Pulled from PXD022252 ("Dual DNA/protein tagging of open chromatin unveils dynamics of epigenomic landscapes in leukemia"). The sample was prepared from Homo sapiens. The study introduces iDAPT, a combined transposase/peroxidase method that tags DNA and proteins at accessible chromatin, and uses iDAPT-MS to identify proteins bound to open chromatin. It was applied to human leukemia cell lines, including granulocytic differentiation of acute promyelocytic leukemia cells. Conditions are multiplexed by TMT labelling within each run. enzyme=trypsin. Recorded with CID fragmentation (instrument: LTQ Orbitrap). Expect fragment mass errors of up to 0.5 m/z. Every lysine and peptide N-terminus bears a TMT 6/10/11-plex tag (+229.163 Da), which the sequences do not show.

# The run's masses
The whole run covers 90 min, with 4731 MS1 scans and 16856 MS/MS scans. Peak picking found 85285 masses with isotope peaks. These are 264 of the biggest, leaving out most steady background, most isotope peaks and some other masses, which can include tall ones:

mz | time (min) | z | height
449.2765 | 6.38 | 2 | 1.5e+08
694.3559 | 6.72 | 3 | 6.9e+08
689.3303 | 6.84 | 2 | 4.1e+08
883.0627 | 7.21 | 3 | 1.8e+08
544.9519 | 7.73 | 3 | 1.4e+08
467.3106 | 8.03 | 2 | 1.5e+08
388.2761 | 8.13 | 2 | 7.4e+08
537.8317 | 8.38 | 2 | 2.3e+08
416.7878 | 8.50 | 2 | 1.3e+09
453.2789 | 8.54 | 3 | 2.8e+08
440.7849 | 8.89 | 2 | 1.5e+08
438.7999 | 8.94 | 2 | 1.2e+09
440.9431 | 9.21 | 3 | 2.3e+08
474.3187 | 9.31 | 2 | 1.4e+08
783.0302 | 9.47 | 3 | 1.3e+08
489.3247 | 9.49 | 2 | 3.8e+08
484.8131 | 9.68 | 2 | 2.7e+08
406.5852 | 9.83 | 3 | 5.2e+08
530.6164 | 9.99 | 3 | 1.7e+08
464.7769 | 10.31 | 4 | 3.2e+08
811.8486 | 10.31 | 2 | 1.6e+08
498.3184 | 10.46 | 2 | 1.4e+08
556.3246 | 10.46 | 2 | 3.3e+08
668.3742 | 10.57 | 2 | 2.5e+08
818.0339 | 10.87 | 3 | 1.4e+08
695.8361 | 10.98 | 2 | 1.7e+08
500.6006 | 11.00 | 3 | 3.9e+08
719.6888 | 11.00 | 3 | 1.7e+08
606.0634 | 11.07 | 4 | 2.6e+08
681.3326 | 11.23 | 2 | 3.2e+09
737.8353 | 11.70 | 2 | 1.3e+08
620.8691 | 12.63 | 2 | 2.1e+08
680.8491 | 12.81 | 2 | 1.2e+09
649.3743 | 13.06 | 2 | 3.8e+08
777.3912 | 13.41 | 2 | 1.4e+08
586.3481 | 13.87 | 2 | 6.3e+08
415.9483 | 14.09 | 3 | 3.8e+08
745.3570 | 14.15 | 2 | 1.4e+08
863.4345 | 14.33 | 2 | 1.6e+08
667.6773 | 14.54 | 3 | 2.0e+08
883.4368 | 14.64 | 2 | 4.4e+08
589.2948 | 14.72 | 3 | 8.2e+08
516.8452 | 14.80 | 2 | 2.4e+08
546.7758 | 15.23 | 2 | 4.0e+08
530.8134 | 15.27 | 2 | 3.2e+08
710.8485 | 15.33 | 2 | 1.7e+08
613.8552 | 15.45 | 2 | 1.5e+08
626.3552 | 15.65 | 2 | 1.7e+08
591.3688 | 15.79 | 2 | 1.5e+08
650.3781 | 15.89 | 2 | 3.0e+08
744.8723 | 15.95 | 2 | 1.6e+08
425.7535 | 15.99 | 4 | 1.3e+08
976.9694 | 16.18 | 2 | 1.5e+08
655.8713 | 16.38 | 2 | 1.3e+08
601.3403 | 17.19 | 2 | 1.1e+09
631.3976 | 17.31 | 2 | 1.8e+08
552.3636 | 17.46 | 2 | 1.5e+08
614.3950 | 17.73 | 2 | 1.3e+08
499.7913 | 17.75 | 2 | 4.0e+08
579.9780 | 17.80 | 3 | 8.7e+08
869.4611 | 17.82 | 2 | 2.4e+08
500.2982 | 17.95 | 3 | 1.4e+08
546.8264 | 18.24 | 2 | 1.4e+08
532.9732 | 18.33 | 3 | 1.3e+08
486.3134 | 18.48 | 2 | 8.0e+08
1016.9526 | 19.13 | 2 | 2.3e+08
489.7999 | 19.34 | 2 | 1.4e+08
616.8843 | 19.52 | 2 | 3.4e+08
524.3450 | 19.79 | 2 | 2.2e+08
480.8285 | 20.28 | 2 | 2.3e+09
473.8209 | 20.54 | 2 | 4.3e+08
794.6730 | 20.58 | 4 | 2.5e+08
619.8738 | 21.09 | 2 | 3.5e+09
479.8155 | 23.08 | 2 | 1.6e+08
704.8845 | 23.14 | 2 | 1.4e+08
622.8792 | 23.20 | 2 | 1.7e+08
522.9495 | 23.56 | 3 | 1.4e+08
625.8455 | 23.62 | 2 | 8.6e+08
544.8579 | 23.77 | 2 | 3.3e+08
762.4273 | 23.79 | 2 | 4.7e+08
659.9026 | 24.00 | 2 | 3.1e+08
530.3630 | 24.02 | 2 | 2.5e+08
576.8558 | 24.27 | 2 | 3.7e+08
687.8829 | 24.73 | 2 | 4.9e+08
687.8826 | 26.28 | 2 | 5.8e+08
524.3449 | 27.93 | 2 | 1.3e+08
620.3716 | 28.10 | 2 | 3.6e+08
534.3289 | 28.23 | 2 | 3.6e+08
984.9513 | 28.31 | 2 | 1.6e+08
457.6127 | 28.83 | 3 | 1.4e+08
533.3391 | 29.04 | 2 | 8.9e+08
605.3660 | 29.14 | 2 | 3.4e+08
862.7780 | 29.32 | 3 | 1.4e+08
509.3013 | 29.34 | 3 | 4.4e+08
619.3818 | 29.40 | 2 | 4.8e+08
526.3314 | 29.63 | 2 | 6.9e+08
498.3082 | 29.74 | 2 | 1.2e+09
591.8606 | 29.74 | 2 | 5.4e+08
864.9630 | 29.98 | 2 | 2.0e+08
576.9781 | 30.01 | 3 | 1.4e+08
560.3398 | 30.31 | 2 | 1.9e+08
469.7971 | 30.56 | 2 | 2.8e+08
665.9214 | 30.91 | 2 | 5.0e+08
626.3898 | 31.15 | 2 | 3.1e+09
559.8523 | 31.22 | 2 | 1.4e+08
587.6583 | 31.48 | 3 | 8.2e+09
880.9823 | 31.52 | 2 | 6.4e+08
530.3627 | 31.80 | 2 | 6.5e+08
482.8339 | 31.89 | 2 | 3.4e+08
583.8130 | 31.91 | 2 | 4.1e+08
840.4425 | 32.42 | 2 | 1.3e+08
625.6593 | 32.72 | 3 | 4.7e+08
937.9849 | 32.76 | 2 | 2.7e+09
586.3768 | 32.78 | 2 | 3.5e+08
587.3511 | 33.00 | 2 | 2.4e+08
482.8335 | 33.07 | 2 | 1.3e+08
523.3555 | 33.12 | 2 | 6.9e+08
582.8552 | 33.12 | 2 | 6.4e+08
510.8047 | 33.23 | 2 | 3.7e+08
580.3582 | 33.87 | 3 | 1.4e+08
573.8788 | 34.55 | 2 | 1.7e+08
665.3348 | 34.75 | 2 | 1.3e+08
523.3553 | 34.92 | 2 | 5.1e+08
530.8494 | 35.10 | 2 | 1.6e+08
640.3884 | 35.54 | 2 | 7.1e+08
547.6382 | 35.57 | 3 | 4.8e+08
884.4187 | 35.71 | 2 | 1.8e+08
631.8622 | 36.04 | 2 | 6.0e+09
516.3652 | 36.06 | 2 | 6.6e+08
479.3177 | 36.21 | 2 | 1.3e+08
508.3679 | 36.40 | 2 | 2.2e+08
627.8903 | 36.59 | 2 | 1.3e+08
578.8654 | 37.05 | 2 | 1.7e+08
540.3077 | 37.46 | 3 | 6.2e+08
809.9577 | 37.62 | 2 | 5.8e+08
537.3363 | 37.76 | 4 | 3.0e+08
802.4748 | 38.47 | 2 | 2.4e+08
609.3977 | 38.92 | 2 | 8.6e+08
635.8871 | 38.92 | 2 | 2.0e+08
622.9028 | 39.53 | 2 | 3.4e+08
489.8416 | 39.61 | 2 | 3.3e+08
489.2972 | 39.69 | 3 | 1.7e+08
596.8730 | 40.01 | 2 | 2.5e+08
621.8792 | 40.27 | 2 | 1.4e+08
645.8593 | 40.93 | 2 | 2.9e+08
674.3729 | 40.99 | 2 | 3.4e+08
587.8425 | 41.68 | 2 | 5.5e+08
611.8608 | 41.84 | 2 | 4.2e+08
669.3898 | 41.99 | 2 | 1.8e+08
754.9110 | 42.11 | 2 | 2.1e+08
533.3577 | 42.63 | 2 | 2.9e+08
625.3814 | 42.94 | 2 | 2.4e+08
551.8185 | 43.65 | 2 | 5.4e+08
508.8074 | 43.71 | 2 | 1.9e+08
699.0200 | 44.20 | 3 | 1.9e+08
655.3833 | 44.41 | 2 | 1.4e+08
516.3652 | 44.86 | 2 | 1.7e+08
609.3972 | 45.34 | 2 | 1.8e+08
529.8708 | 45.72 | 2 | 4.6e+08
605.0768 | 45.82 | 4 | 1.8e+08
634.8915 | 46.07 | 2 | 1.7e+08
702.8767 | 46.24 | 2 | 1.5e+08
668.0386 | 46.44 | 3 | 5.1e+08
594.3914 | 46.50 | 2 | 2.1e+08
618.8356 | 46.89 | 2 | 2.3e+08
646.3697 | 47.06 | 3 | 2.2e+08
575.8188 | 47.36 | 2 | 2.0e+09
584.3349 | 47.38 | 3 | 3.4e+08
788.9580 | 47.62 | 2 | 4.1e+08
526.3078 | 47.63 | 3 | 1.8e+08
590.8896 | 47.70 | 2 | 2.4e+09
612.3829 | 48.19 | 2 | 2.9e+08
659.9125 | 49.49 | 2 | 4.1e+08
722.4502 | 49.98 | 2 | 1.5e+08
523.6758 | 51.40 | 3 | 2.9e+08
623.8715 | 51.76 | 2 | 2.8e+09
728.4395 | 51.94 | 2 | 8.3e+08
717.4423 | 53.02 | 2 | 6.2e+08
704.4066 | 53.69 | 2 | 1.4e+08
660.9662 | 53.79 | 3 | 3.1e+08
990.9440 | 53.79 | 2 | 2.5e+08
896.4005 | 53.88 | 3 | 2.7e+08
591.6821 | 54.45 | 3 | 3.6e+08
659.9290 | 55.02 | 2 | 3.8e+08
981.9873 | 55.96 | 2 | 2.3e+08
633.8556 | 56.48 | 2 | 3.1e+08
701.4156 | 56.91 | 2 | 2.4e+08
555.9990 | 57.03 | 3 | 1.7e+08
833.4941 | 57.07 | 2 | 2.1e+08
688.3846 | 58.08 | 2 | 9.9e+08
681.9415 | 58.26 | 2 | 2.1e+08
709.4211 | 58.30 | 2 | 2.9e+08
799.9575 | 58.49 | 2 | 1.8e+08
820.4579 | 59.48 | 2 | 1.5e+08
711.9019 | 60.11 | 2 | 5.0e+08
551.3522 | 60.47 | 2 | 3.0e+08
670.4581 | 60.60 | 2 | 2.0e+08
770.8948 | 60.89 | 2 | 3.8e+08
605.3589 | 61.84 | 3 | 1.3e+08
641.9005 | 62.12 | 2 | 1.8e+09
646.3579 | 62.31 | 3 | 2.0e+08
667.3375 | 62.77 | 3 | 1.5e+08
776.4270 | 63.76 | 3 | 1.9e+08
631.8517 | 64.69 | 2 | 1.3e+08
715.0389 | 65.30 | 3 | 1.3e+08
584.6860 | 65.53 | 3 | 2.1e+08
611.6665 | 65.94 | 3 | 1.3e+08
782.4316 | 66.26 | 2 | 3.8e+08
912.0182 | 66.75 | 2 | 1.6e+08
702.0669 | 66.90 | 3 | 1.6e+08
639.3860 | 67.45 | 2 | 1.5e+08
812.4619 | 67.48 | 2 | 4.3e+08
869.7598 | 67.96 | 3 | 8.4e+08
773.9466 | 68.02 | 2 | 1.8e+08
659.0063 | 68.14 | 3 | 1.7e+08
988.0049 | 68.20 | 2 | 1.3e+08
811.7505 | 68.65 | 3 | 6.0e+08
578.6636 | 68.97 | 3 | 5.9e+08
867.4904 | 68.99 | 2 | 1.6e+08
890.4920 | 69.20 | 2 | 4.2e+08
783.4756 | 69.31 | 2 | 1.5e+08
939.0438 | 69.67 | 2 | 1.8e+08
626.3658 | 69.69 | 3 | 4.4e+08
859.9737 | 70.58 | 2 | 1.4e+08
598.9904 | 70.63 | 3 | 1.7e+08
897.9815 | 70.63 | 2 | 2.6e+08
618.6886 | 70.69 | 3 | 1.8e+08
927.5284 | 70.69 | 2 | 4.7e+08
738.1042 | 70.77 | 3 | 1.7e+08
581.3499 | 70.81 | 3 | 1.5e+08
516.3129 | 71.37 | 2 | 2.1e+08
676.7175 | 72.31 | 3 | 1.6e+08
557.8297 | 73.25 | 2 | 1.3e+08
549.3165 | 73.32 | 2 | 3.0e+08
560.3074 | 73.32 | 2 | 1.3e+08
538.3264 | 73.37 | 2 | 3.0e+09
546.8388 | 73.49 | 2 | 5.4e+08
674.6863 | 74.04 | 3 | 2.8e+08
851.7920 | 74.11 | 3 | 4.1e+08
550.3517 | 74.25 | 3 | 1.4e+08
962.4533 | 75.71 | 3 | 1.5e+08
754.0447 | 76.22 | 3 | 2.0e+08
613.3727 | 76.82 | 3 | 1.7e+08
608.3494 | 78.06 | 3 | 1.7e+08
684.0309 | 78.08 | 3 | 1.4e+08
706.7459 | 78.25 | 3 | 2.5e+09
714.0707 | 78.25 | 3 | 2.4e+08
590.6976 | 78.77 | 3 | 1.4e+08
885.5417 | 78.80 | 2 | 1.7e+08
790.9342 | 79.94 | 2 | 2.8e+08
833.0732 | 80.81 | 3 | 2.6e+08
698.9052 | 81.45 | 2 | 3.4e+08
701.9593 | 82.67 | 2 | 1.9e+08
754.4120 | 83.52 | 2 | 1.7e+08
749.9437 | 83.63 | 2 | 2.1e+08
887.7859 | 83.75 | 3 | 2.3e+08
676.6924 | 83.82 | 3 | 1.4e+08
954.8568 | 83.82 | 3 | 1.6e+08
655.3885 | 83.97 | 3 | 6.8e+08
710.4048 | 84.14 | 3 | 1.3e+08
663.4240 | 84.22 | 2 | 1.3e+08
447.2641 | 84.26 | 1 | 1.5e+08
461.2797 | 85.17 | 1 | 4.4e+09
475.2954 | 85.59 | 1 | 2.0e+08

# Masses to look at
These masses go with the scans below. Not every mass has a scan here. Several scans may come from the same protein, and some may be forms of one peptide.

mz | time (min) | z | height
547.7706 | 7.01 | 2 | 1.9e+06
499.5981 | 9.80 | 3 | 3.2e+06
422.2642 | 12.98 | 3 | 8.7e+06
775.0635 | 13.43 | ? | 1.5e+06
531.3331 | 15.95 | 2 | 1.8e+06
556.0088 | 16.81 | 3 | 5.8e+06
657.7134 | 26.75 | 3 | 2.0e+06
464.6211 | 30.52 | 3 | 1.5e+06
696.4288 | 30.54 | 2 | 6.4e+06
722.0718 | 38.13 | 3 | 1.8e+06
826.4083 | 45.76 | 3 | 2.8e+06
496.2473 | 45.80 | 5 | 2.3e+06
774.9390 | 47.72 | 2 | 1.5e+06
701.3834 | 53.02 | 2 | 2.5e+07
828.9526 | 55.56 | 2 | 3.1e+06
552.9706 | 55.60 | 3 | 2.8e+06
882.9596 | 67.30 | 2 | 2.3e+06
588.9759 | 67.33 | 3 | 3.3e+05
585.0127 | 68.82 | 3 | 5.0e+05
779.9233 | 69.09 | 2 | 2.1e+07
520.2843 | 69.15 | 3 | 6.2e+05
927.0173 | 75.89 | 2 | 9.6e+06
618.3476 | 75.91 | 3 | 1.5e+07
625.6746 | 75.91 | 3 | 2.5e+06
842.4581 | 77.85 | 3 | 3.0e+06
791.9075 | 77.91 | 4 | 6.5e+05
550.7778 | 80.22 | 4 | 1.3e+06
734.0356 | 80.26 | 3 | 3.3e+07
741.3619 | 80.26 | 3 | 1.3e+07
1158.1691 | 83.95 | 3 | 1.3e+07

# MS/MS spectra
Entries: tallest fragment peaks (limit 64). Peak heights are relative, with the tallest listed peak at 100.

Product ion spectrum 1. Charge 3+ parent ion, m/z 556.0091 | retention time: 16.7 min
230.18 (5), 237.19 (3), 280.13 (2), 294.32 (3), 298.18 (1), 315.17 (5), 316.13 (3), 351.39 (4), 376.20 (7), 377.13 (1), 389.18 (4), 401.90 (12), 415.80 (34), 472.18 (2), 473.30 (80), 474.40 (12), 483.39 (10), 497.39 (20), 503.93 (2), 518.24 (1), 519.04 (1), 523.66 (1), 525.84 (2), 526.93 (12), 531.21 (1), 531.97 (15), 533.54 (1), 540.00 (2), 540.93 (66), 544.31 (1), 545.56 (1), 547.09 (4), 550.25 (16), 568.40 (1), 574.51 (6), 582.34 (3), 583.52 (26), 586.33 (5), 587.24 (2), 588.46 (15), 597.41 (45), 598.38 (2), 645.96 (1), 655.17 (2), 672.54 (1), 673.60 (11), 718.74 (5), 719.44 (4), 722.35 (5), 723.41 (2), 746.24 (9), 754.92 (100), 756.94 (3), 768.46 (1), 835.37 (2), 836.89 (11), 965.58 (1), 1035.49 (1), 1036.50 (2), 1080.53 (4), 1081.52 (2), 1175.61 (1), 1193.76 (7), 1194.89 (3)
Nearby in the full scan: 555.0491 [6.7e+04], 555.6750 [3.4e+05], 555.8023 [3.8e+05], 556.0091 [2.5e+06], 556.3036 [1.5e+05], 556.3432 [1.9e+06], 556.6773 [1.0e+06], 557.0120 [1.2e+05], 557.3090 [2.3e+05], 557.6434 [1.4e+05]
Possible identities:
1. KNEYSIPK, 99%
Protein: Serine/threonine-protein kinase PLK1 (PLK1, P53350)
Assignments: 376.20 = y1+ | 473.30 = y2+ | 237.19 = y2++ | 586.33 = y3+ | 965.58 = y6+ | 483.39 = y6++ | 351.39 = b2++ | 415.80 = b3++ | 497.39 = b4++ | 1080.53 = b5+ | 1193.76 = b6+ | 597.41 = b6++ | 588.46 = b6-H2O++ | 531.97 = b5-H2O++ or y7-NH3++ | 673.60 = y4+ or a2+ | 550.25 = precursor-H2O+++ | 377.13 = y1+ 13C | 474.40 = y2+ 13C | 587.24 = y3+ 13C | 1081.52 = b5+ 13C | 1194.89 = b6+ 13C

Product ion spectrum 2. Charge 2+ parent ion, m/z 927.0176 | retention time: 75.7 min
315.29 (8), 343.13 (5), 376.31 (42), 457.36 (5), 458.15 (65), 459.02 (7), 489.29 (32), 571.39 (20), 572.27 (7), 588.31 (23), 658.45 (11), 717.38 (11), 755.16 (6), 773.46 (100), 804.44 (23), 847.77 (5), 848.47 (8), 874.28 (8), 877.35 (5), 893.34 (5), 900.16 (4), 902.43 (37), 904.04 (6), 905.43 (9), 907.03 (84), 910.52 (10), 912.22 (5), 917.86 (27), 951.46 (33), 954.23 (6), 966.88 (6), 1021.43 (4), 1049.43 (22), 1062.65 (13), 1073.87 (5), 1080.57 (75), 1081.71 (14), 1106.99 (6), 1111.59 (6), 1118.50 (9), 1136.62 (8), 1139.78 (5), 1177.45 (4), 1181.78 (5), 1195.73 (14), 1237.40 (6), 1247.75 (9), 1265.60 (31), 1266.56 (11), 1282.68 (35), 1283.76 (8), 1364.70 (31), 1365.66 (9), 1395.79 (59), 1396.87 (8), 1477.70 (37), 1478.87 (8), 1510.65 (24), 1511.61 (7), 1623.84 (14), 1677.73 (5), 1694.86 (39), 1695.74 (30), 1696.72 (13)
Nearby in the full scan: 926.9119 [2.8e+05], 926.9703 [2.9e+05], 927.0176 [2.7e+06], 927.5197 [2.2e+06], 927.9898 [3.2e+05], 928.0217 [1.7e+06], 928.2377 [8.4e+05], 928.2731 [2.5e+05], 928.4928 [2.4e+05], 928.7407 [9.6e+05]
Possible identities:
1. LDISDEFSEVIK, 99%
Protein: EH domain-containing protein 1 (EHD1, Q9H4M9) (or a close relative)
Assignments: 376.31 = y1+ | 489.29 = y2+ | 588.31 = y3+ | 717.38 = y4+ | 804.44 = y5+ | 951.46 = y6+ | 1080.57 = y7+ | 1195.73 = y8+ | 1282.68 = y9+ | 1395.79 = y10+ | 1510.65 = y11+ | 343.13 = b1+ | 458.15 = b2+ | 571.39 = b3+ | 658.45 = b4+ | 773.46 = b5+ | 902.43 = b6+ | 1049.43 = b7+ | 1136.62 = b8+ | 1265.60 = b9+ | 1364.70 = b10+ | 1477.70 = b11+ | 1062.65 = y7-H2O+ | 1177.45 = y8-H2O+ | 1118.50 = b8-H2O+ | 1247.75 = b9-H2O+ | 315.29 = a1+ | 1021.43 = a7+ | 917.86 = precursor-H2O++ | 459.02 = b2+ 13C | 572.27 = b3+ 13C | 1081.71 = y7+ 13C | 1266.56 = b9+ 13C | 1283.76 = y9+ 13C | 1365.66 = b10+ 13C | 1396.87 = y10+ 13C | 1478.87 = b11+ 13C | 1511.61 = y11+ 13C

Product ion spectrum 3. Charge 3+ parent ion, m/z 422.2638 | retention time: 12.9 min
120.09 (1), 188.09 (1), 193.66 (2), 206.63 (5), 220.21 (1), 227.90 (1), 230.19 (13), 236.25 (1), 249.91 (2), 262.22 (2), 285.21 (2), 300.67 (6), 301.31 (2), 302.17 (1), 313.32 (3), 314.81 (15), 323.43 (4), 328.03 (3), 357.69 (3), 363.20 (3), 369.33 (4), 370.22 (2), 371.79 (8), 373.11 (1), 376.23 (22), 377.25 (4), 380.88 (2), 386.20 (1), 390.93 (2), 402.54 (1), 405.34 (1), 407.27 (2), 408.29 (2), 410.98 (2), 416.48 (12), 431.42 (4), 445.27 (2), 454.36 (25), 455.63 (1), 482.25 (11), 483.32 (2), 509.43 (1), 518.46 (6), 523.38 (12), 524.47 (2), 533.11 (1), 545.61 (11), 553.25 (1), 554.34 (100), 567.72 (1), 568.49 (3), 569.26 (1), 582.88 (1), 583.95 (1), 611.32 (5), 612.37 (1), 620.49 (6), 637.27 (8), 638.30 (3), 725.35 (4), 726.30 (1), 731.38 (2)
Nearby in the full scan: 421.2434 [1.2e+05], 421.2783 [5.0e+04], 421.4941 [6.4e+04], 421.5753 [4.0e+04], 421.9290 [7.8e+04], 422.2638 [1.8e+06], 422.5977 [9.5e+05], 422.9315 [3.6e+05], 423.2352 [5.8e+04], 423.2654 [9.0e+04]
Possible identities:
1. REIGGFK, 40%
Protein: Dynein regulatory complex protein 9 (IQCG, Q9H095), if the peptide is right
Assignments: 376.23 = y1+ | 523.38 = y2+ | 637.27 = y4+ | 193.66 = b1++ | 314.81 = b3++ | 371.79 = b5++ | 611.32 = b3-NH3+ | 416.48 = precursor-H2O+++ | 377.25 = y1+ 13C | 524.47 = y2+ 13C | 612.37 = b3-NH3+ 13C | 638.30 = y4+ 13C

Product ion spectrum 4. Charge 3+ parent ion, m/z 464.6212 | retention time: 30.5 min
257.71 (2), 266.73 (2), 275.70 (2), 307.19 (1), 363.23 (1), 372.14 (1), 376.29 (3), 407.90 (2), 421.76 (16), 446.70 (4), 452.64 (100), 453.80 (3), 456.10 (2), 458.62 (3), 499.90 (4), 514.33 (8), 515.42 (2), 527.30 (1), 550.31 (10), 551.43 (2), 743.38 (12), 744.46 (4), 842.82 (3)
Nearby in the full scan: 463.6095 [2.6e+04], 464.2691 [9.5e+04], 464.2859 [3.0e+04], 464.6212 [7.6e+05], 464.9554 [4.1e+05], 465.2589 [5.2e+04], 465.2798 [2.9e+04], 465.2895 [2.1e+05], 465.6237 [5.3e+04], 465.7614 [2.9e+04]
Possible identities:
1. ILATDVSSK, 99%
Protein: Centromere protein C (CENPC, Q03188)
Assignments: 376.29 = y1+ | 550.31 = y3+ | 527.30 = b3+ | 743.38 = b5+ | 421.76 = b6++ | 499.90 = b8-H2O++ | 458.62 = precursor-H2O+++ | 551.43 = y3+ 13C | 744.46 = b5+ 13C

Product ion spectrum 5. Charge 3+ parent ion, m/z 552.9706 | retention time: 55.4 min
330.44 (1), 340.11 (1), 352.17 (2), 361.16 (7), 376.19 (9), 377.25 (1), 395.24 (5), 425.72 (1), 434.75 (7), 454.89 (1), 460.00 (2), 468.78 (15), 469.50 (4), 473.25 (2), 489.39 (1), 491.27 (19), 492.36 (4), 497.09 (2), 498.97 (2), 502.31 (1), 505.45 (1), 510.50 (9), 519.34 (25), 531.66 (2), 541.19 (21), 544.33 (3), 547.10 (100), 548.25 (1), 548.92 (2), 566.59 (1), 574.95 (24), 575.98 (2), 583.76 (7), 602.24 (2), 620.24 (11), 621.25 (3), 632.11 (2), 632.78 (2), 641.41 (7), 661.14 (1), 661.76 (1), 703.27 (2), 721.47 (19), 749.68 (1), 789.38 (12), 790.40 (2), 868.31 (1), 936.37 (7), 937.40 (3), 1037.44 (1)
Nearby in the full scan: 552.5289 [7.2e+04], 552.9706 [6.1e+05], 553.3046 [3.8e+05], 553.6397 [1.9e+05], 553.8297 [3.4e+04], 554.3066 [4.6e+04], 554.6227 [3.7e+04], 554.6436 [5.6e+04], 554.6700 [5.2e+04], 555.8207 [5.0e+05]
Possible identities:
1. GFLNQFTEDK, 99%
Protein: Focal adhesion kinase 1 (PTK2, Q05397)
Assignments: 376.19 = y1+ | 491.27 = y2+ | 620.24 = y3+ | 721.47 = y4+ | 361.16 = y4++ | 434.75 = y5++ | 789.38 = b5+ | 395.24 = b5++ | 936.37 = b6+ | 468.78 = b6++ | 583.76 = b8++ | 641.41 = b9++ | 703.27 = y4-H2O+ | 510.50 = b7-H2O++ | 574.95 = b8-H2O++ | 519.34 = b7++ or a3+ | 377.25 = y1+ 13C | 492.36 = y2+ 13C | 621.25 = y3+ 13C | 790.40 = b5+ 13C | 937.40 = b6+ 13C

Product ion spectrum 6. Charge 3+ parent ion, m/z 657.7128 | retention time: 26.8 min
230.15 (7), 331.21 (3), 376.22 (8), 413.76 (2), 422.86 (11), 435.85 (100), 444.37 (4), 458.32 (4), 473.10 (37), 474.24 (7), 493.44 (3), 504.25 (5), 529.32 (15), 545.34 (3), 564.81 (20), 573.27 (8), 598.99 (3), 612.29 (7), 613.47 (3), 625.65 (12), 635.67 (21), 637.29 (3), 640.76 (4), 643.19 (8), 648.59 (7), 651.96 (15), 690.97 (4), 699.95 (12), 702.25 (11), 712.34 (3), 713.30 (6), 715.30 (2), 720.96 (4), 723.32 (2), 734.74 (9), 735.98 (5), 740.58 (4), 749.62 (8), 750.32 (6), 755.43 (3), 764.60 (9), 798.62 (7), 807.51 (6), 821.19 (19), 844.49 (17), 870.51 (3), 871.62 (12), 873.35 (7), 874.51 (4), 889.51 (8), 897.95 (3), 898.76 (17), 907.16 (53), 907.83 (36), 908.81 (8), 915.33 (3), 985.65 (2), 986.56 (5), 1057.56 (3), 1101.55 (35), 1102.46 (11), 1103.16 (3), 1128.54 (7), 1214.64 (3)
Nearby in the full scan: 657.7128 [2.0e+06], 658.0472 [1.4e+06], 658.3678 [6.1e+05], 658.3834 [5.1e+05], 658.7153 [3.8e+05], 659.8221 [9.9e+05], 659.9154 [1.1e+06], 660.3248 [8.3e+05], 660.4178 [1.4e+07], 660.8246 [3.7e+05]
Possible identities:
1. TIEEGNLDIQRPK, 99%
Protein: Nuclear inhibitor of protein phosphatase 1 (PPP1R8, Q12972)
Assignments: 376.22 = y1+ | 473.10 = y2+ | 870.51 = y5+ | 435.85 = y5++ | 985.65 = y6+ | 493.44 = y6++ | 635.67 = y9++ | 699.95 = y10++ | 764.60 = y11++ | 821.19 = y12++ | 331.21 = b1+ | 444.37 = b2+ | 573.27 = b3+ | 702.25 = b4+ | 873.35 = b6+ | 986.56 = b7+ | 1101.55 = b8+ | 1214.64 = b9+ | 798.62 = b12++ | 545.34 = a3+ | 651.96 = precursor-H2O+++ | 474.24 = y2+ 13C | 874.51 = b6+ 13C | 1102.46 = b8+ 13C

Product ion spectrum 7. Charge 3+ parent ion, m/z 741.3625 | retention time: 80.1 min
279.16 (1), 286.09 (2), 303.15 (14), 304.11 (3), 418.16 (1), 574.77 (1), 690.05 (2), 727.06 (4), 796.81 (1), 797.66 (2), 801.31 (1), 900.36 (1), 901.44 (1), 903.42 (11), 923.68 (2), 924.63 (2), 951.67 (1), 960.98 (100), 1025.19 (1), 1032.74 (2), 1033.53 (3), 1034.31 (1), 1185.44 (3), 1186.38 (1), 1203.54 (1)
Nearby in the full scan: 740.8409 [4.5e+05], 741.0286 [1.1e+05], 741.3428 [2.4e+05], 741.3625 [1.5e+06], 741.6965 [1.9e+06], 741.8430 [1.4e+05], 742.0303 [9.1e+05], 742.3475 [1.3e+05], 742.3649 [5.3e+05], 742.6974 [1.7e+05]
Possible identities:
1. FFGGYVPEMVLTPDDQR + a sodium ion in place of a proton (+21.982 Da) (site open), 40%
Protein: Methionine--tRNA ligase, cytoplasmic (MARS1, P56192), if the peptide is right
Assignments: 303.15 = y2+ | 903.42 = b14++

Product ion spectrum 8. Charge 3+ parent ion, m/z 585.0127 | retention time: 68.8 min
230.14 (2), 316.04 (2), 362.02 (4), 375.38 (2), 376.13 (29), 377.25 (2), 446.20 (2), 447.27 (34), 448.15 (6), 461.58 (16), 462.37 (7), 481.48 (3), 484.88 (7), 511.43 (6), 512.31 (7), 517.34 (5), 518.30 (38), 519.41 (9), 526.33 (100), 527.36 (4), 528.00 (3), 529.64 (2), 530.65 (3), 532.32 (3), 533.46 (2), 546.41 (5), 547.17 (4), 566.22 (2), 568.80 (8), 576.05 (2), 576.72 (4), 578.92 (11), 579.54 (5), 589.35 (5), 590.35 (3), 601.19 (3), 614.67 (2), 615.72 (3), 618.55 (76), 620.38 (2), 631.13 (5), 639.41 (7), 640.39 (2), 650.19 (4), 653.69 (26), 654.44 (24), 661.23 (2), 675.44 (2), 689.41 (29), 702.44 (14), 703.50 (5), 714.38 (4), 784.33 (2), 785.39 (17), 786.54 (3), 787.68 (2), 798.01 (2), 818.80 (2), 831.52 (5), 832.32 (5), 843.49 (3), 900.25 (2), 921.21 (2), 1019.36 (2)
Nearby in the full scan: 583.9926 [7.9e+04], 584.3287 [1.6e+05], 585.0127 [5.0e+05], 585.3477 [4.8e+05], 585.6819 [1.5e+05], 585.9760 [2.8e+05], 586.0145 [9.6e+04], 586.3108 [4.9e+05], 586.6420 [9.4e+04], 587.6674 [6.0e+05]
Possible identities:
1. IQ(+0.98)ELAHELAAAK, 95%
Protein: Peroxisomal membrane protein PEX14 (PEX14, O75381)
Assignments: 376.13 = y1+ | 447.27 = y2+ | 518.30 = y3+ | 589.35 = y4+ | 702.44 = y5+ | 831.52 = y6+ | 484.88 = y7++ | 576.72 = y9++ | 714.38 = b4+ | 785.39 = b5+ | 461.58 = b6++ | 526.33 = b7++ | 618.55 = b9++ | 653.69 = b10++ | 689.41 = b11++ | 578.92 = precursor-H2O+++ | 377.25 = y1+ 13C | 448.15 = y2+ 13C | 519.41 = y3+ 13C | 703.50 = y5+ 13C | 786.54 = b5+ 13C

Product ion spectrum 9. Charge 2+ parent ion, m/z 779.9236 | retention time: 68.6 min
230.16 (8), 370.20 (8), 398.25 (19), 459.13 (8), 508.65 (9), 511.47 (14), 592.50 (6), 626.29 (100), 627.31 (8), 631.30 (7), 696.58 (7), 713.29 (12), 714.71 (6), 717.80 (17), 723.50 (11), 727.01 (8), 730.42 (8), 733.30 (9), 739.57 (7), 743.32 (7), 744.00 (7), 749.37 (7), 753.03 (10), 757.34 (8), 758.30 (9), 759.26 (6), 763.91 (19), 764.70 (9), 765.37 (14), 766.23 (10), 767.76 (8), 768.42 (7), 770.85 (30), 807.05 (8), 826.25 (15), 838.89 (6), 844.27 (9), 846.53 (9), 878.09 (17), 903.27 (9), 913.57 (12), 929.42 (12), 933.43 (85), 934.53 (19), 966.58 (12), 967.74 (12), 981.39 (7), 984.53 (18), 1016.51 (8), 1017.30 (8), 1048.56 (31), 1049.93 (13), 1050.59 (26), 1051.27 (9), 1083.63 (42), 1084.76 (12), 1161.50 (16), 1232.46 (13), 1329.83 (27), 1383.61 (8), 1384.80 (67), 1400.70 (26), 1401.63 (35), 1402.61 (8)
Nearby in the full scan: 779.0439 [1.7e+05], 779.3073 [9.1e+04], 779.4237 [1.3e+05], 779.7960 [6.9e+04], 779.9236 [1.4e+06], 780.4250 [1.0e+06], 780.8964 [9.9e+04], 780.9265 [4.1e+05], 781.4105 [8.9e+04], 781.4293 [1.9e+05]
Possible identities:
1. PALDSLSAVWDR, 99%
Protein: Holocytochrome c-type synthase (HCCS, P53701)
Assignments: 733.30 = y6+ | 846.53 = y7+ | 933.43 = y8+ | 1048.56 = y9+ | 1161.50 = y10+ | 1232.46 = y11+ | 398.25 = b2+ | 511.47 = b3+ | 626.29 = b4+ | 713.29 = b5+ | 826.25 = b6+ | 913.57 = b7+ | 984.53 = b8+ | 1083.63 = b9+ | 1384.80 = b11+ | 459.13 = y3-NH3+ | 966.58 = b8-H2O+ | 370.20 = a2+ | 770.85 = precursor-H2O++ | 627.31 = b4+ 13C | 934.53 = y8+ 13C | 1084.76 = b9+ 13C

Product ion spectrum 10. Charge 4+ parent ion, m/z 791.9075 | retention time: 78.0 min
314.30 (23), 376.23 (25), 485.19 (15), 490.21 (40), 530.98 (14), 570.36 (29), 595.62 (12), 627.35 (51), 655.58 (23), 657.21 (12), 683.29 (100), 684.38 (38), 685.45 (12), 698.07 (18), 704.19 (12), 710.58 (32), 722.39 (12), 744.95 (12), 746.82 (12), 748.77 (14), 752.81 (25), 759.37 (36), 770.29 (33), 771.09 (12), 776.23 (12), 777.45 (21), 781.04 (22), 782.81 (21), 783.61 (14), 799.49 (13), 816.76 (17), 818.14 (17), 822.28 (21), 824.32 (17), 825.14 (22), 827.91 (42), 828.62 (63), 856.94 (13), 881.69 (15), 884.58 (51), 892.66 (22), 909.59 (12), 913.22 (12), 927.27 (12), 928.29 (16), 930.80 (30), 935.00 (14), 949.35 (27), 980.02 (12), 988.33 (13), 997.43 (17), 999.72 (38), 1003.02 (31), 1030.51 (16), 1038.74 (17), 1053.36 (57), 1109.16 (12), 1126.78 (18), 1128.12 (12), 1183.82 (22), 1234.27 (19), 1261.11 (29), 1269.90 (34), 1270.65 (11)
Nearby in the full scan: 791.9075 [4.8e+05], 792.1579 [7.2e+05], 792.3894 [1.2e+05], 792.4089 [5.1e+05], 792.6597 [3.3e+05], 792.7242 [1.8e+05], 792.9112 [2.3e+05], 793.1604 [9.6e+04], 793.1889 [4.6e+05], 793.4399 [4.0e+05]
Possible identities:
1. GLLGLPEEETELDNLTEFNTAHNK and a sodium ion in place of a proton (+21.982 Da), position not fixed by the fragments, 90%
Protein: Nuclear inhibitor of protein phosphatase 1 (PPP1R8, Q12972)
Assignments: 376.23 = y1+ | 490.21 = y2+ | 627.35 = y3+ | 314.30 = y3++ | 799.49 = y5+ | 530.98 = y7++ | 759.37 = y11++ | 827.91 = y12++ | 884.58 = y13++ | 999.72 = y15++ | 570.36 = b4+ | 683.29 = b5+ | 909.59 = b7+ | 824.32 = b13++ | 881.69 = b14++ | 1053.36 = b17++ | 1126.78 = b18++ | 1183.82 = b19++ | 1234.27 = b20++ | 1269.90 = b21++ | 746.82 = b12-H2O++ or y17-H2O+++ | 684.38 = b5+ 13C

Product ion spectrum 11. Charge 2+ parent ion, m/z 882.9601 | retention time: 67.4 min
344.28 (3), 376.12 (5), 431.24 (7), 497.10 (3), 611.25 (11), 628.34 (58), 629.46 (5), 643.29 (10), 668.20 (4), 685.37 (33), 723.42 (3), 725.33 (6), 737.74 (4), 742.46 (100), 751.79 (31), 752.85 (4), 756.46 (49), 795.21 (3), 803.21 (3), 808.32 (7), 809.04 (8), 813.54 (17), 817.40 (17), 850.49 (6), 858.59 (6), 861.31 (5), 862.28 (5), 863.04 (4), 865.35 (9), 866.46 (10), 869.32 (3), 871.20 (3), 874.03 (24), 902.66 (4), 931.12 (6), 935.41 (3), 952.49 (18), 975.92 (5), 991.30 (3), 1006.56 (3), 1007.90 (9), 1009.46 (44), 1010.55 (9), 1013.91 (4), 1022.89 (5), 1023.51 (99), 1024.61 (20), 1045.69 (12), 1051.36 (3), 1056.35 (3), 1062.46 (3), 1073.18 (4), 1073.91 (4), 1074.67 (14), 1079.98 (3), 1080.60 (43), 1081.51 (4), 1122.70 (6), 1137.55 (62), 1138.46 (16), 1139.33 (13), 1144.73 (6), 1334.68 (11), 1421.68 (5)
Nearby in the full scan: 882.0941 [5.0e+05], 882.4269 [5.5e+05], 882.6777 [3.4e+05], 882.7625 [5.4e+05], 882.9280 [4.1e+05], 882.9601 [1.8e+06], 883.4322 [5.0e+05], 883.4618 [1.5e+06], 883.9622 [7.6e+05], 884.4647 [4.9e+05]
Possible identities:
1. NSPDLGPIGGPPNGML, 99%
Protein: Pumilio homolog 2 (PUM2, Q8TB72)
Assignments: 628.34 = y6+ | 685.37 = y7+ | 742.46 = y8+ | 952.49 = y10+ | 1009.46 = y11+ | 1122.70 = y12+ | 1334.68 = y14+ | 1421.68 = y15+ | 344.28 = b1+ | 431.24 = b2+ | 643.29 = b4+ | 756.46 = b5+ | 813.54 = b6+ | 1023.51 = b8+ | 1080.60 = b9+ | 1137.55 = b10+ | 611.25 = y6-NH3+ | 725.33 = y8-NH3+ | 935.41 = y10-NH3+ | 1006.56 = b8-NH3+ | 874.03 = precursor-H2O++ | 629.46 = y6+ 13C | 1010.55 = y11+ 13C | 1024.61 = b8+ 13C | 1081.51 = b9+ 13C | 1138.46 = b10+ 13C

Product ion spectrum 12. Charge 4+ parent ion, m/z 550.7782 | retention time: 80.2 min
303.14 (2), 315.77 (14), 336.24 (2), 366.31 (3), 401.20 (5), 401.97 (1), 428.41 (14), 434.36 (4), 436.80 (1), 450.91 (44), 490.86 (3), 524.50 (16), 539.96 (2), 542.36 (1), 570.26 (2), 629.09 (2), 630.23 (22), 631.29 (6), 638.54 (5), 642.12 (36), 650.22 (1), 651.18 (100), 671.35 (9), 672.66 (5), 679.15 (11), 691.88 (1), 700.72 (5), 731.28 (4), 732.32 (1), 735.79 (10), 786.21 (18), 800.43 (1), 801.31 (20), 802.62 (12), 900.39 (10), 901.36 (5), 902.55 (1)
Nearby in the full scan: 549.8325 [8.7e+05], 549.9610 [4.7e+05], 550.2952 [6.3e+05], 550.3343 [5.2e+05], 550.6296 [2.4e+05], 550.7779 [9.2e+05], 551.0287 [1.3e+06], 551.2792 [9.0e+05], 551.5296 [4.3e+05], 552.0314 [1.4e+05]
Possible identities:
1. FFGGYVPEMVLTPDDQR, 90%
Protein: Methionine--tRNA ligase, cytoplasmic (MARS1, P56192)
Assignments: 303.14 = y2+ | 630.23 = y5+ | 315.77 = y5++ | 731.28 = y6+ | 366.31 = y6++ | 651.18 = y11++ | 900.39 = b6+ | 450.91 = b6++ | 679.15 = b10++ | 735.79 = b11++ | 786.21 = b12++ | 801.31 = b5+ or y14-H2O++ | 631.29 = y5+ 13C | 732.32 = y6+ 13C | 901.36 = b6+ 13C

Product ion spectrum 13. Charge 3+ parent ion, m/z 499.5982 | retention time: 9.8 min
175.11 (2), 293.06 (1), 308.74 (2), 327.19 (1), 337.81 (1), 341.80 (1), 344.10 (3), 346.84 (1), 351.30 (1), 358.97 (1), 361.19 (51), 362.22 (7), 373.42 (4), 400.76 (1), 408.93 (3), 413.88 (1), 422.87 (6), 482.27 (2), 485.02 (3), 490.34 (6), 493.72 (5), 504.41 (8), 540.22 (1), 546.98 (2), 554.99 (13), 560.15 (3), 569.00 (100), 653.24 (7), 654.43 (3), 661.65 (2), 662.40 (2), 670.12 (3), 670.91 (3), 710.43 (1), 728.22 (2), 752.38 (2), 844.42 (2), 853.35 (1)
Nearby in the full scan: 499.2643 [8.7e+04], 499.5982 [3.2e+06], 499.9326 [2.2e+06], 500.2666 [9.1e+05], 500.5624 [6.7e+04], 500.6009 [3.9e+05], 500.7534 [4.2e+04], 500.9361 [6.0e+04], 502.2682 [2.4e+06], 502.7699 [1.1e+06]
Possible identities:
1. RGNSTVYEWR, 99%
Protein: CDK5 regulatory subunit-associated protein 3 (CDK5RAP3, Q96JB5)
Assignments: 361.19 = y2+ | 490.34 = y3+ | 653.24 = y4+ | 752.38 = y5+ | 373.42 = b5++ | 422.87 = b6++ | 504.41 = b7++ | 569.00 = b8++ | 344.10 = y2-NH3+ | 493.72 = precursor-H2O+++ | 362.22 = y2+ 13C | 654.43 = y4+ 13C

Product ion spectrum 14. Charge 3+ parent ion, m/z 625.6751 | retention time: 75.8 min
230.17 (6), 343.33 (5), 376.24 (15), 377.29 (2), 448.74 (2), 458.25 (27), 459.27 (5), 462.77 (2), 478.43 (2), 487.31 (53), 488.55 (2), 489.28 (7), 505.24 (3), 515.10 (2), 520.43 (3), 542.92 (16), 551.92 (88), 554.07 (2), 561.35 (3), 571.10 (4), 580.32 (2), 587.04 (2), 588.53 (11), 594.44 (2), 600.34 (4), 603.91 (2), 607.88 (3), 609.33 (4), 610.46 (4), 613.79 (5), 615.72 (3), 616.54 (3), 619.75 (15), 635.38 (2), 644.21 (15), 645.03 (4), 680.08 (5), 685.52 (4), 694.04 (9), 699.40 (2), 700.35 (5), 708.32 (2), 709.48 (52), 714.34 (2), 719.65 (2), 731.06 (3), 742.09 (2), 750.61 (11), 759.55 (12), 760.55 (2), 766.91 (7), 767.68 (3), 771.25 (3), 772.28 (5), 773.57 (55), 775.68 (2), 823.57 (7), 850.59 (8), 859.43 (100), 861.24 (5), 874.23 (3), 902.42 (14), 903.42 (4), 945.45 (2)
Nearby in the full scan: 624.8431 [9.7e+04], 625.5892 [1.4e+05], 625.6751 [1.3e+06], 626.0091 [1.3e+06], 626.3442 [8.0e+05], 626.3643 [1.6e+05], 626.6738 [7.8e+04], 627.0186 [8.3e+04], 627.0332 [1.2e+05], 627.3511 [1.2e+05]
Relative to scan 2, the neutral mass is about 21.98 Da heavier. The peaks in common include scan 2's b1+, b2+, b5+, b6+, y1+, y2+ and y3+.
Possible identities:
1. LDISDEFSEVIK and a sodium ion in place of a proton (+21.982 Da), position not fixed by the fragments, 90%
Protein: EH domain-containing protein 1 (EHD1, Q9H4M9) (or a close relative)
Assignments: 376.24 = y1+ | 489.28 = y2+ | 588.53 = y3+ | 487.31 = y6++ | 551.92 = y7++ | 609.33 = y8++ | 709.48 = y10++ | 766.91 = y11++ | 343.33 = b1+ | 458.25 = b2+ | 773.57 = b5+ | 902.42 = b6+ | 694.04 = b10++ | 750.61 = b11++ | 542.92 = y7-H2O++ | 619.75 = precursor-H2O+++ | 377.29 = y1+ 13C | 459.27 = b2+ 13C | 903.42 = b6+ 13C

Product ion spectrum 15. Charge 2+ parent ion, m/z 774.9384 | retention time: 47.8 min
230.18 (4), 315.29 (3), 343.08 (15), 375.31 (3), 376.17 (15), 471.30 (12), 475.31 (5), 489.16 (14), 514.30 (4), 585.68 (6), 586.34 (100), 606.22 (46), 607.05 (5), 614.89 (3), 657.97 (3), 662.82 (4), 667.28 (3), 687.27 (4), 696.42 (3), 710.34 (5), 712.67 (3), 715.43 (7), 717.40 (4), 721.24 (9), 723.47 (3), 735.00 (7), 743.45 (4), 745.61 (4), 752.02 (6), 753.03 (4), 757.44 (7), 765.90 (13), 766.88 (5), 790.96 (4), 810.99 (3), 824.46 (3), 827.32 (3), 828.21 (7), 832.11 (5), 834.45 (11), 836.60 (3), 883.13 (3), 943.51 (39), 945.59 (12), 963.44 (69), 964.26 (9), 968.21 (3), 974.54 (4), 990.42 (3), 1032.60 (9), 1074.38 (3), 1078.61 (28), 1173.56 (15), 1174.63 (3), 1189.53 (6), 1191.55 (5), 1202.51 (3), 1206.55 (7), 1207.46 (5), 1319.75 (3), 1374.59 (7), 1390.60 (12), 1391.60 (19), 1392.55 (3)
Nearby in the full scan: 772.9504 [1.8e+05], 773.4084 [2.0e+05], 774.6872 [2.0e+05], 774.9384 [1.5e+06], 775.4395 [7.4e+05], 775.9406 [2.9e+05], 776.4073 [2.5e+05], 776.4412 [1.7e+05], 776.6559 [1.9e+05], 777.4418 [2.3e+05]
Possible identities:
1. LQN(+0.98)ELDMVK, 99%
Protein: DNA ligase 3 (LIG3, P49916)
Assignments: 376.17 = y1+ | 475.31 = y2+ | 606.22 = y3+ | 721.24 = y4+ | 834.45 = y5+ | 963.44 = y6+ | 1078.61 = y7+ | 1206.55 = y8+ | 343.08 = b1+ | 471.30 = b2+ | 586.34 = b3+ | 715.43 = b4+ | 943.51 = b6+ | 1074.38 = b7+ | 1173.56 = b8+ | 945.59 = y6-H2O+ | 1189.53 = y8-NH3+ | 315.29 = a1+ | 765.90 = precursor-H2O++ | 607.05 = y3+ 13C | 964.26 = y6+ 13C | 1174.63 = b8+ 13C | 1207.46 = y8+ 13C

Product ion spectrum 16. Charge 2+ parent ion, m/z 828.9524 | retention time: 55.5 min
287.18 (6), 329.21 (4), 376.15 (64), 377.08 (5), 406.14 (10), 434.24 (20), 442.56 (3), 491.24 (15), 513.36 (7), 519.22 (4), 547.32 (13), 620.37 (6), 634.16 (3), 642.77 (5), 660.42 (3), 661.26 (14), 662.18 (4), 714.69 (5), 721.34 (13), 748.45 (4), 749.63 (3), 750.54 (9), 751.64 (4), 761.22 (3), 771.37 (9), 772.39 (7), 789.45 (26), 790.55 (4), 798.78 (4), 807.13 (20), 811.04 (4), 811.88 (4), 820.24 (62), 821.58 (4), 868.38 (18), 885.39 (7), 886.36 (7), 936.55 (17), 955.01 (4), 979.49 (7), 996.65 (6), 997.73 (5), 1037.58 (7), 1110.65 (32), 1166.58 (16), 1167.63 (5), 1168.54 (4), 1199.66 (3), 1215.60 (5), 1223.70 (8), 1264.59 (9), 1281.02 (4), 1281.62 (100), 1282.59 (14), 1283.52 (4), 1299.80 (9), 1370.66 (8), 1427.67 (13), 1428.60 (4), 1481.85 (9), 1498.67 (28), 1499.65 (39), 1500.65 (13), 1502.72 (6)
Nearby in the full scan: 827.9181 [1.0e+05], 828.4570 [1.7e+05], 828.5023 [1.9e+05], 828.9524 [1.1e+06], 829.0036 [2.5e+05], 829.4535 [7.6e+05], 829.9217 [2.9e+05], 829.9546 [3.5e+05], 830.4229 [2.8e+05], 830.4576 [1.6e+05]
Same neutral mass as scan 5, in a different charge state and at about the same time. Shared peaks include that scan's b5+, b6+, y1+, y2+, y3+ and y4+.
Possible identities:
1. GFLNQFTEDK, 99%
Protein: Focal adhesion kinase 1 (PTK2, Q05397)
Assignments: 376.15 = y1+ | 491.24 = y2+ | 620.37 = y3+ | 721.34 = y4+ | 868.38 = y5+ | 996.65 = y6+ | 1110.65 = y7+ | 1223.70 = y8+ | 1370.66 = y9+ | 287.18 = b1+ | 434.24 = b2+ | 547.32 = b3+ | 661.26 = b4+ | 789.45 = b5+ | 936.55 = b6+ | 1037.58 = b7+ | 1166.58 = b8+ | 1281.62 = b9+ | 979.49 = y6-NH3+ | 771.37 = b5-H2O+ | 1264.59 = b9-NH3+ | 406.14 = a2+ | 820.24 = precursor-H2O++ | 377.08 = y1+ 13C | 662.18 = b4+ 13C | 790.55 = b5+ 13C | 1167.63 = b8+ 13C | 1282.59 = b9+ 13C

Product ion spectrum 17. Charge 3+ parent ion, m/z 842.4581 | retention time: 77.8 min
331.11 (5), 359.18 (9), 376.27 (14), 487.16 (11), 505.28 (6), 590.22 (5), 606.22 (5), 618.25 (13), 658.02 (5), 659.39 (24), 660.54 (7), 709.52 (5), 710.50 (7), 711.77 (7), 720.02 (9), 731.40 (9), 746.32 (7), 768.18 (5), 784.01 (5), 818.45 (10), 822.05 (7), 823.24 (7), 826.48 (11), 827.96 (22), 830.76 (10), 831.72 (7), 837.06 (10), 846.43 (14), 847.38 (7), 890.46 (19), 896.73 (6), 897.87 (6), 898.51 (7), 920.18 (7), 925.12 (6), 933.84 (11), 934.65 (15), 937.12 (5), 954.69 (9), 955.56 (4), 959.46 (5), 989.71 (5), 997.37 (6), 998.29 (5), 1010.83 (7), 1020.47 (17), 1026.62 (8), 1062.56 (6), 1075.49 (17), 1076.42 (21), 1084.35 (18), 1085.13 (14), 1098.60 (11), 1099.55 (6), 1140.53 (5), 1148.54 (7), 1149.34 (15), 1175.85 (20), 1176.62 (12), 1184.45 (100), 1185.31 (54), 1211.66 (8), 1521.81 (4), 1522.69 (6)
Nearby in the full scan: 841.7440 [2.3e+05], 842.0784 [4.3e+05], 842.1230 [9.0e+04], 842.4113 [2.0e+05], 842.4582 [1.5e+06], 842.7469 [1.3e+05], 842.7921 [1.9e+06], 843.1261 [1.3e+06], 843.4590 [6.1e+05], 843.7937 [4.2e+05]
Possible identities: none found

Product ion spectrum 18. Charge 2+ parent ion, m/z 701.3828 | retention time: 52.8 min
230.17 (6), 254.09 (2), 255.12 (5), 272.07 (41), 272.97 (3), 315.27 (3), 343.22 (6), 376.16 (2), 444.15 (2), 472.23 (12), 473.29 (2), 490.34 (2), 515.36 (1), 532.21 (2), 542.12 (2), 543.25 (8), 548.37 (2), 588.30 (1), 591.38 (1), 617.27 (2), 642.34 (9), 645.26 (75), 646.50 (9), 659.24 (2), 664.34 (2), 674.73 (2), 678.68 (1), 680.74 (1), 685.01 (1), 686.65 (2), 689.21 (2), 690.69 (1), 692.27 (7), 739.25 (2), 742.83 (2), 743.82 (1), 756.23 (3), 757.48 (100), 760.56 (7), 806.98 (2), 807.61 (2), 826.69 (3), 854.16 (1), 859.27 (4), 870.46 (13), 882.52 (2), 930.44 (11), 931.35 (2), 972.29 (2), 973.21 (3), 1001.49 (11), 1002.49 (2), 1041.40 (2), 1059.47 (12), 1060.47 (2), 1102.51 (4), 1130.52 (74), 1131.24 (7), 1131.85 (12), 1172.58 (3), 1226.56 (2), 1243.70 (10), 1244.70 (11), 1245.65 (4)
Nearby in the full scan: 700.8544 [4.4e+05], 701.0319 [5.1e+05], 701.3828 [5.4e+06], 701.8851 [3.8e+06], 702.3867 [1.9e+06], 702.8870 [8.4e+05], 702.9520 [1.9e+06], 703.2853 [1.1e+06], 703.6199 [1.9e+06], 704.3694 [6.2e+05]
Possible identities:
1. LEAVDLMEPR, 99%
Protein: Lethal(3)malignant brain tumor-like protein 2 (L3MBTL2, Q969R5) (or a close relative)
Assignments: 272.07 = y2+ | 532.21 = y4+ | 645.26 = y5+ | 859.27 = y7+ | 930.44 = y8+ | 1059.47 = y9+ | 343.22 = b1+ | 472.23 = b2+ | 543.25 = b3+ | 642.34 = b4+ | 757.48 = b5+ | 870.46 = b6+ | 1001.49 = b7+ | 1130.52 = b8+ | 254.09 = y2-H2O+ | 255.12 = y2-NH3+ | 315.27 = a1+ | 1102.51 = a8+ | 692.27 = precursor-H2O++ | 473.29 = b2+ 13C | 931.35 = y8+ 13C | 1002.49 = b7+ 13C | 1060.47 = y9+ 13C

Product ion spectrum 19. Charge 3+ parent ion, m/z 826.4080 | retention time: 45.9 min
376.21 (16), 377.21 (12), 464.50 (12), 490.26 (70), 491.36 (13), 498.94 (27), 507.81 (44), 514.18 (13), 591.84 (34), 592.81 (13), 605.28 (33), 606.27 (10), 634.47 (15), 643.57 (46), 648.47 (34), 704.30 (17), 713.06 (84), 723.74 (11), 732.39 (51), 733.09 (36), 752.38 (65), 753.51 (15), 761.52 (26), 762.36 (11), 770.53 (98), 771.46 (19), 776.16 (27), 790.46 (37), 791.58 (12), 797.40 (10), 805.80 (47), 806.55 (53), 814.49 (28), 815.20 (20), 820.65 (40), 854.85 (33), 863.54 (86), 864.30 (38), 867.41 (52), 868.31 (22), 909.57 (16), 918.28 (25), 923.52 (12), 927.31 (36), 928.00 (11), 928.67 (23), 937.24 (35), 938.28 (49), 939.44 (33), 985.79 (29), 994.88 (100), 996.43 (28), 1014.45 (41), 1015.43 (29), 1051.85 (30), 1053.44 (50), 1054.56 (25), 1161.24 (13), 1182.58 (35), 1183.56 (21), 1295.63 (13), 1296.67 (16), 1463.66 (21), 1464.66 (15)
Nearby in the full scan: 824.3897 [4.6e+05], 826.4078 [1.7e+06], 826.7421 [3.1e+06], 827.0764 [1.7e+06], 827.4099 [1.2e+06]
Possible identities:
1. FHEFHSPALEDADFDNK, 99%
Protein: EH domain-containing protein 1 (EHD1, Q9H4M9) (or a close relative)
Assignments: 376.21 = y1+ | 490.26 = y2+ | 605.28 = y3+ | 752.38 = y4+ | 867.41 = y5+ | 1053.44 = y7+ | 1463.66 = y11+ | 732.39 = y11++ | 776.16 = y12++ | 918.28 = y14++ | 790.46 = b4+ | 927.31 = b5+ | 464.50 = b5++ | 1014.45 = b6+ | 507.81 = b6++ | 713.06 = b10++ | 770.53 = b11++ | 805.80 = b12++ | 863.54 = b13++ | 937.24 = b14++ | 994.88 = b15++ | 1051.85 = b16++ | 996.43 = b6-H2O+ | 761.52 = b11-H2O++ | 928.00 = b14-H2O++ | 514.18 = b2+ or b11+++ | 591.84 = y8++ or b8++ | 648.47 = y9++ or b9++ | 1182.58 = b8+ or y8+ | 1295.63 = y9+ or b9+ | 820.65 = precursor-H2O+++ | 491.36 = y2+ 13C | 606.27 = y3+ 13C | 753.51 = y4+ 13C | 791.58 = b4+ 13C | 868.31 = y5+ 13C | 1015.43 = b6+ 13C | 1054.56 = y7+ 13C | 1464.66 = y11+ 13C

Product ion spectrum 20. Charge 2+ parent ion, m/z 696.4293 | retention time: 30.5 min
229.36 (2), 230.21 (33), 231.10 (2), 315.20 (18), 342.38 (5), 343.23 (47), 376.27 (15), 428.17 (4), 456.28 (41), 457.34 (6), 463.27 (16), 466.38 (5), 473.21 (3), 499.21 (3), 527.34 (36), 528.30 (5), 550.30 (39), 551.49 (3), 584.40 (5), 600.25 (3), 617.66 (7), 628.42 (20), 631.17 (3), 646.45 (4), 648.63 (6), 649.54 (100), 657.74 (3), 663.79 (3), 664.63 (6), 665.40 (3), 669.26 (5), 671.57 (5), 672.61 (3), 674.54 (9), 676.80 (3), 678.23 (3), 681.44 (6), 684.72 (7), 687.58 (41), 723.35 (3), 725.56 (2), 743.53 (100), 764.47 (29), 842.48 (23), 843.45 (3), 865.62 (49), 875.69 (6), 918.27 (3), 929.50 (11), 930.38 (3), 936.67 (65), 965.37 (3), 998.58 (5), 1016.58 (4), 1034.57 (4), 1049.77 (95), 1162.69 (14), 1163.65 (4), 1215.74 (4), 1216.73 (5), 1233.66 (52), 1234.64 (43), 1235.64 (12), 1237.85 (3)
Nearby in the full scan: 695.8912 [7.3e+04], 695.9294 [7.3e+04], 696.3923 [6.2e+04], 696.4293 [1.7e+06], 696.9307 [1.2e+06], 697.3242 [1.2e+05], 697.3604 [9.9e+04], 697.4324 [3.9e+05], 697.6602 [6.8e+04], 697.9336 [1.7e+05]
Same neutral mass as scan 4, in a different charge state and at about the same time. Recurring here: scan 4's b3+, b5+, y1+ and y3+.
Possible identities:
1. ILATDVSSK, 99%
Protein: Centromere protein C (CENPC, Q03188)
Assignments: 376.27 = y1+ | 463.27 = y2+ | 550.30 = y3+ | 649.54 = y4+ | 764.47 = y5+ | 865.62 = y6+ | 936.67 = y7+ | 1049.77 = y8+ | 343.23 = b1+ | 456.28 = b2+ | 527.34 = b3+ | 628.42 = b4+ | 743.53 = b5+ | 842.48 = b6+ | 929.50 = b7+ | 1016.58 = b8+ | 725.56 = b5-H2O+ | 998.58 = b8-H2O+ | 315.20 = a1+ | 687.58 = precursor-H2O++ | 457.34 = b2+ 13C | 528.30 = b3+ 13C | 551.49 = y3+ 13C | 843.45 = b6+ 13C | 930.38 = b7+ 13C

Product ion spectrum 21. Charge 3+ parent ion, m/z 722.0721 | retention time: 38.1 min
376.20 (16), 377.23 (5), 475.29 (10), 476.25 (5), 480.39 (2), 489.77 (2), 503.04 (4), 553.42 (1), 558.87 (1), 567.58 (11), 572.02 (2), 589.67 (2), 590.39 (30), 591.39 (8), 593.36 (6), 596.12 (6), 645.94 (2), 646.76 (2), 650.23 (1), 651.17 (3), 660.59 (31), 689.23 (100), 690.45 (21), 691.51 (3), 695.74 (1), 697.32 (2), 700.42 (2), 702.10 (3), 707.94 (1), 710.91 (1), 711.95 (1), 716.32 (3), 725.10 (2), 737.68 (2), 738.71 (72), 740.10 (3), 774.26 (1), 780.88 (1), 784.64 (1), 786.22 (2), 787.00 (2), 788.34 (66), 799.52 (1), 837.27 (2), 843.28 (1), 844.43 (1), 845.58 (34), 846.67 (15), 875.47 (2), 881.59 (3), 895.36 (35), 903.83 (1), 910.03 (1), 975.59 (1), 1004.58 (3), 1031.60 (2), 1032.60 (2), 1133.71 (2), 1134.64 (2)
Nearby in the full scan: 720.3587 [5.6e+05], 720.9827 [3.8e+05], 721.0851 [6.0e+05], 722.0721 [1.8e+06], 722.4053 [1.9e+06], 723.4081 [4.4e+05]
Possible identities:
1. HLLGPQEEGEGVVDVK, 99%
Protein: Peroxisomal membrane protein PEX14 (PEX14, O75381)
Assignments: 376.20 = y1+ | 475.29 = y2+ | 590.39 = y3+ | 788.34 = y5+ | 480.39 = b2+ | 593.36 = b3+ | 1004.58 = b7+ | 503.04 = b7++ | 567.58 = b8++ | 596.12 = b9++ | 660.59 = b10++ | 738.71 = b12++ | 895.36 = b15++ | 700.42 = y11-H2O++ | 689.23 = y4+ or b11++ | 845.58 = y6+ or b14++ | 716.32 = precursor-H2O+++ | 377.23 = y1+ 13C | 591.39 = y3+ 13C

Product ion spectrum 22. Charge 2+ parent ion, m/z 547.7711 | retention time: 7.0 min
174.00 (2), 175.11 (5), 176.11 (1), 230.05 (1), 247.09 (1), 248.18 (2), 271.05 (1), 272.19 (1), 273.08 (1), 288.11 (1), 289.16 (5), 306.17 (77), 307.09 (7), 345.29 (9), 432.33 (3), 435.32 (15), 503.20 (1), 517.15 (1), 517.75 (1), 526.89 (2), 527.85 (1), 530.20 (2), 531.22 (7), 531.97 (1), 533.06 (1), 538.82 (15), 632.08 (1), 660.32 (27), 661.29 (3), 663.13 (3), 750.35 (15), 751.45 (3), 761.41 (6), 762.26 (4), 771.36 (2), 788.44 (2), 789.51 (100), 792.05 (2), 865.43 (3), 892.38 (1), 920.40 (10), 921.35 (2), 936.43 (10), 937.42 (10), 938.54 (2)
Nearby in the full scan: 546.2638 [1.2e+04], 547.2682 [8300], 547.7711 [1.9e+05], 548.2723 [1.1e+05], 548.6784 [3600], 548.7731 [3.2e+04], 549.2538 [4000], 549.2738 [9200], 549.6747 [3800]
Possible identities:
1. DSVEEMR, 99%
Protein: Probable ATP-dependent RNA helicase DHX37 (DHX37, Q8IY37)
Assignments: 175.11 = y1+ | 306.17 = y2+ | 435.32 = y3+ | 663.13 = y5+ | 750.35 = y6+ | 345.29 = b1+ | 432.33 = b2+ | 531.22 = b3+ | 660.32 = b4+ | 789.51 = b5+ | 920.40 = b6+ | 289.16 = y2-NH3+ | 761.41 = a5+ | 538.82 = precursor-H2O++ | 661.29 = b4+ 13C | 751.45 = y6+ 13C | 921.35 = b6+ 13C

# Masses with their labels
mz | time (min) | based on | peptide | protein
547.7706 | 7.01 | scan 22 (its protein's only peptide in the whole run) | DSVEEMR | DHX37 (rests on one peptide)
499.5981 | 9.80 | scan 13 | RGNSTVYEWR | CDK5RAP3
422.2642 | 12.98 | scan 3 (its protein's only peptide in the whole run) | REIGGFK (only a guess) | IQCG, if the peptide is right (rests on one peptide)
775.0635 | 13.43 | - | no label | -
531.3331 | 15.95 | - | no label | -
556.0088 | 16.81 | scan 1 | KNEYSIPK | PLK1
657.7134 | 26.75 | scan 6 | TIEEGNLDIQRPK | PPP1R8
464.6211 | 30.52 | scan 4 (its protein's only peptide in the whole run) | ILATDVSSK | CENPC (rests on one peptide)
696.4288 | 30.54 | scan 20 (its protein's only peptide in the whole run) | ILATDVSSK | CENPC (rests on one peptide)
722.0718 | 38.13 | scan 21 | HLLGPQEEGEGVVDVK | PEX14
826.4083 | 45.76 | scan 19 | FHEFHSPALEDADFDNK | EHD1 (or a close relative)
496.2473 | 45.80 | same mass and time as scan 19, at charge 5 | FHEFHSPALEDADFDNK | EHD1 (or a close relative)
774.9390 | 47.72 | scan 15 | LQN(+0.98)ELDMVK | LIG3
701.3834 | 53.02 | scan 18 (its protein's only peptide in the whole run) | LEAVDLMEPR | L3MBTL2 (or a close relative) (rests on one peptide)
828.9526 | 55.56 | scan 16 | GFLNQFTEDK | PTK2
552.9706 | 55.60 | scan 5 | GFLNQFTEDK | PTK2
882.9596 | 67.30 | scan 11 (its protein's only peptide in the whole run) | NSPDLGPIGGPPNGML | PUM2 (rests on one peptide)
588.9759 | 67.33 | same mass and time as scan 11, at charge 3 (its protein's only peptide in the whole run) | NSPDLGPIGGPPNGML | PUM2 (rests on one peptide)
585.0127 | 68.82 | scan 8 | IQ(+0.98)ELAHELAAAK | PEX14
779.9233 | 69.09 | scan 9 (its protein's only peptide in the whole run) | PALDSLSAVWDR | HCCS (rests on one peptide)
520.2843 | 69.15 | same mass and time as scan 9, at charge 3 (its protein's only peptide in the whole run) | PALDSLSAVWDR | HCCS (rests on one peptide)
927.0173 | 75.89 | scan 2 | LDISDEFSEVIK | EHD1 (or a close relative)
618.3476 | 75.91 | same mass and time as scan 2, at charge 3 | LDISDEFSEVIK | EHD1 (or a close relative)
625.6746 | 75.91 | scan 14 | LDISDEFSEVIK with a sodium ion in place of a proton (+21.982 Da) (unlocalised) | EHD1 (or a close relative)
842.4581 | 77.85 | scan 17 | no label | -
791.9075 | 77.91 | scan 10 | GLLGLPEEETELDNLTEFNTAHNK plus a sodium ion in place of a proton (+21.982 Da), site not determined | PPP1R8
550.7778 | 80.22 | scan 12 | FFGGYVPEMVLTPDDQR | MARS1
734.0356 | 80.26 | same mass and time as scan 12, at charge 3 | FFGGYVPEMVLTPDDQR | MARS1
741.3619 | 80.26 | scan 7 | FFGGYVPEMVLTPDDQR + a sodium ion in place of a proton (+21.982 Da) (site open) (only a guess) | MARS1, if the peptide is right
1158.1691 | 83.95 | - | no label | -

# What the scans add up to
- Scans 2, 14 and 19: 2 peptides of EH domain-containing protein 1 (EHD1, Q9H4M9). These scans cover residues 42-58 and 194-205 of its 534 residues. Each could also come from a close relative.
- Scans 6 and 10: 2 peptides of Nuclear inhibitor of protein phosphatase 1 (PPP1R8, Q12972). These scans cover residues 152-175 and 181-193 of its 351 residues.
- Scans 8 and 21: 2 peptides of Peroxisomal membrane protein PEX14 (PEX14, O75381). These scans cover residues 184-195 and 291-306 of its 377 residues.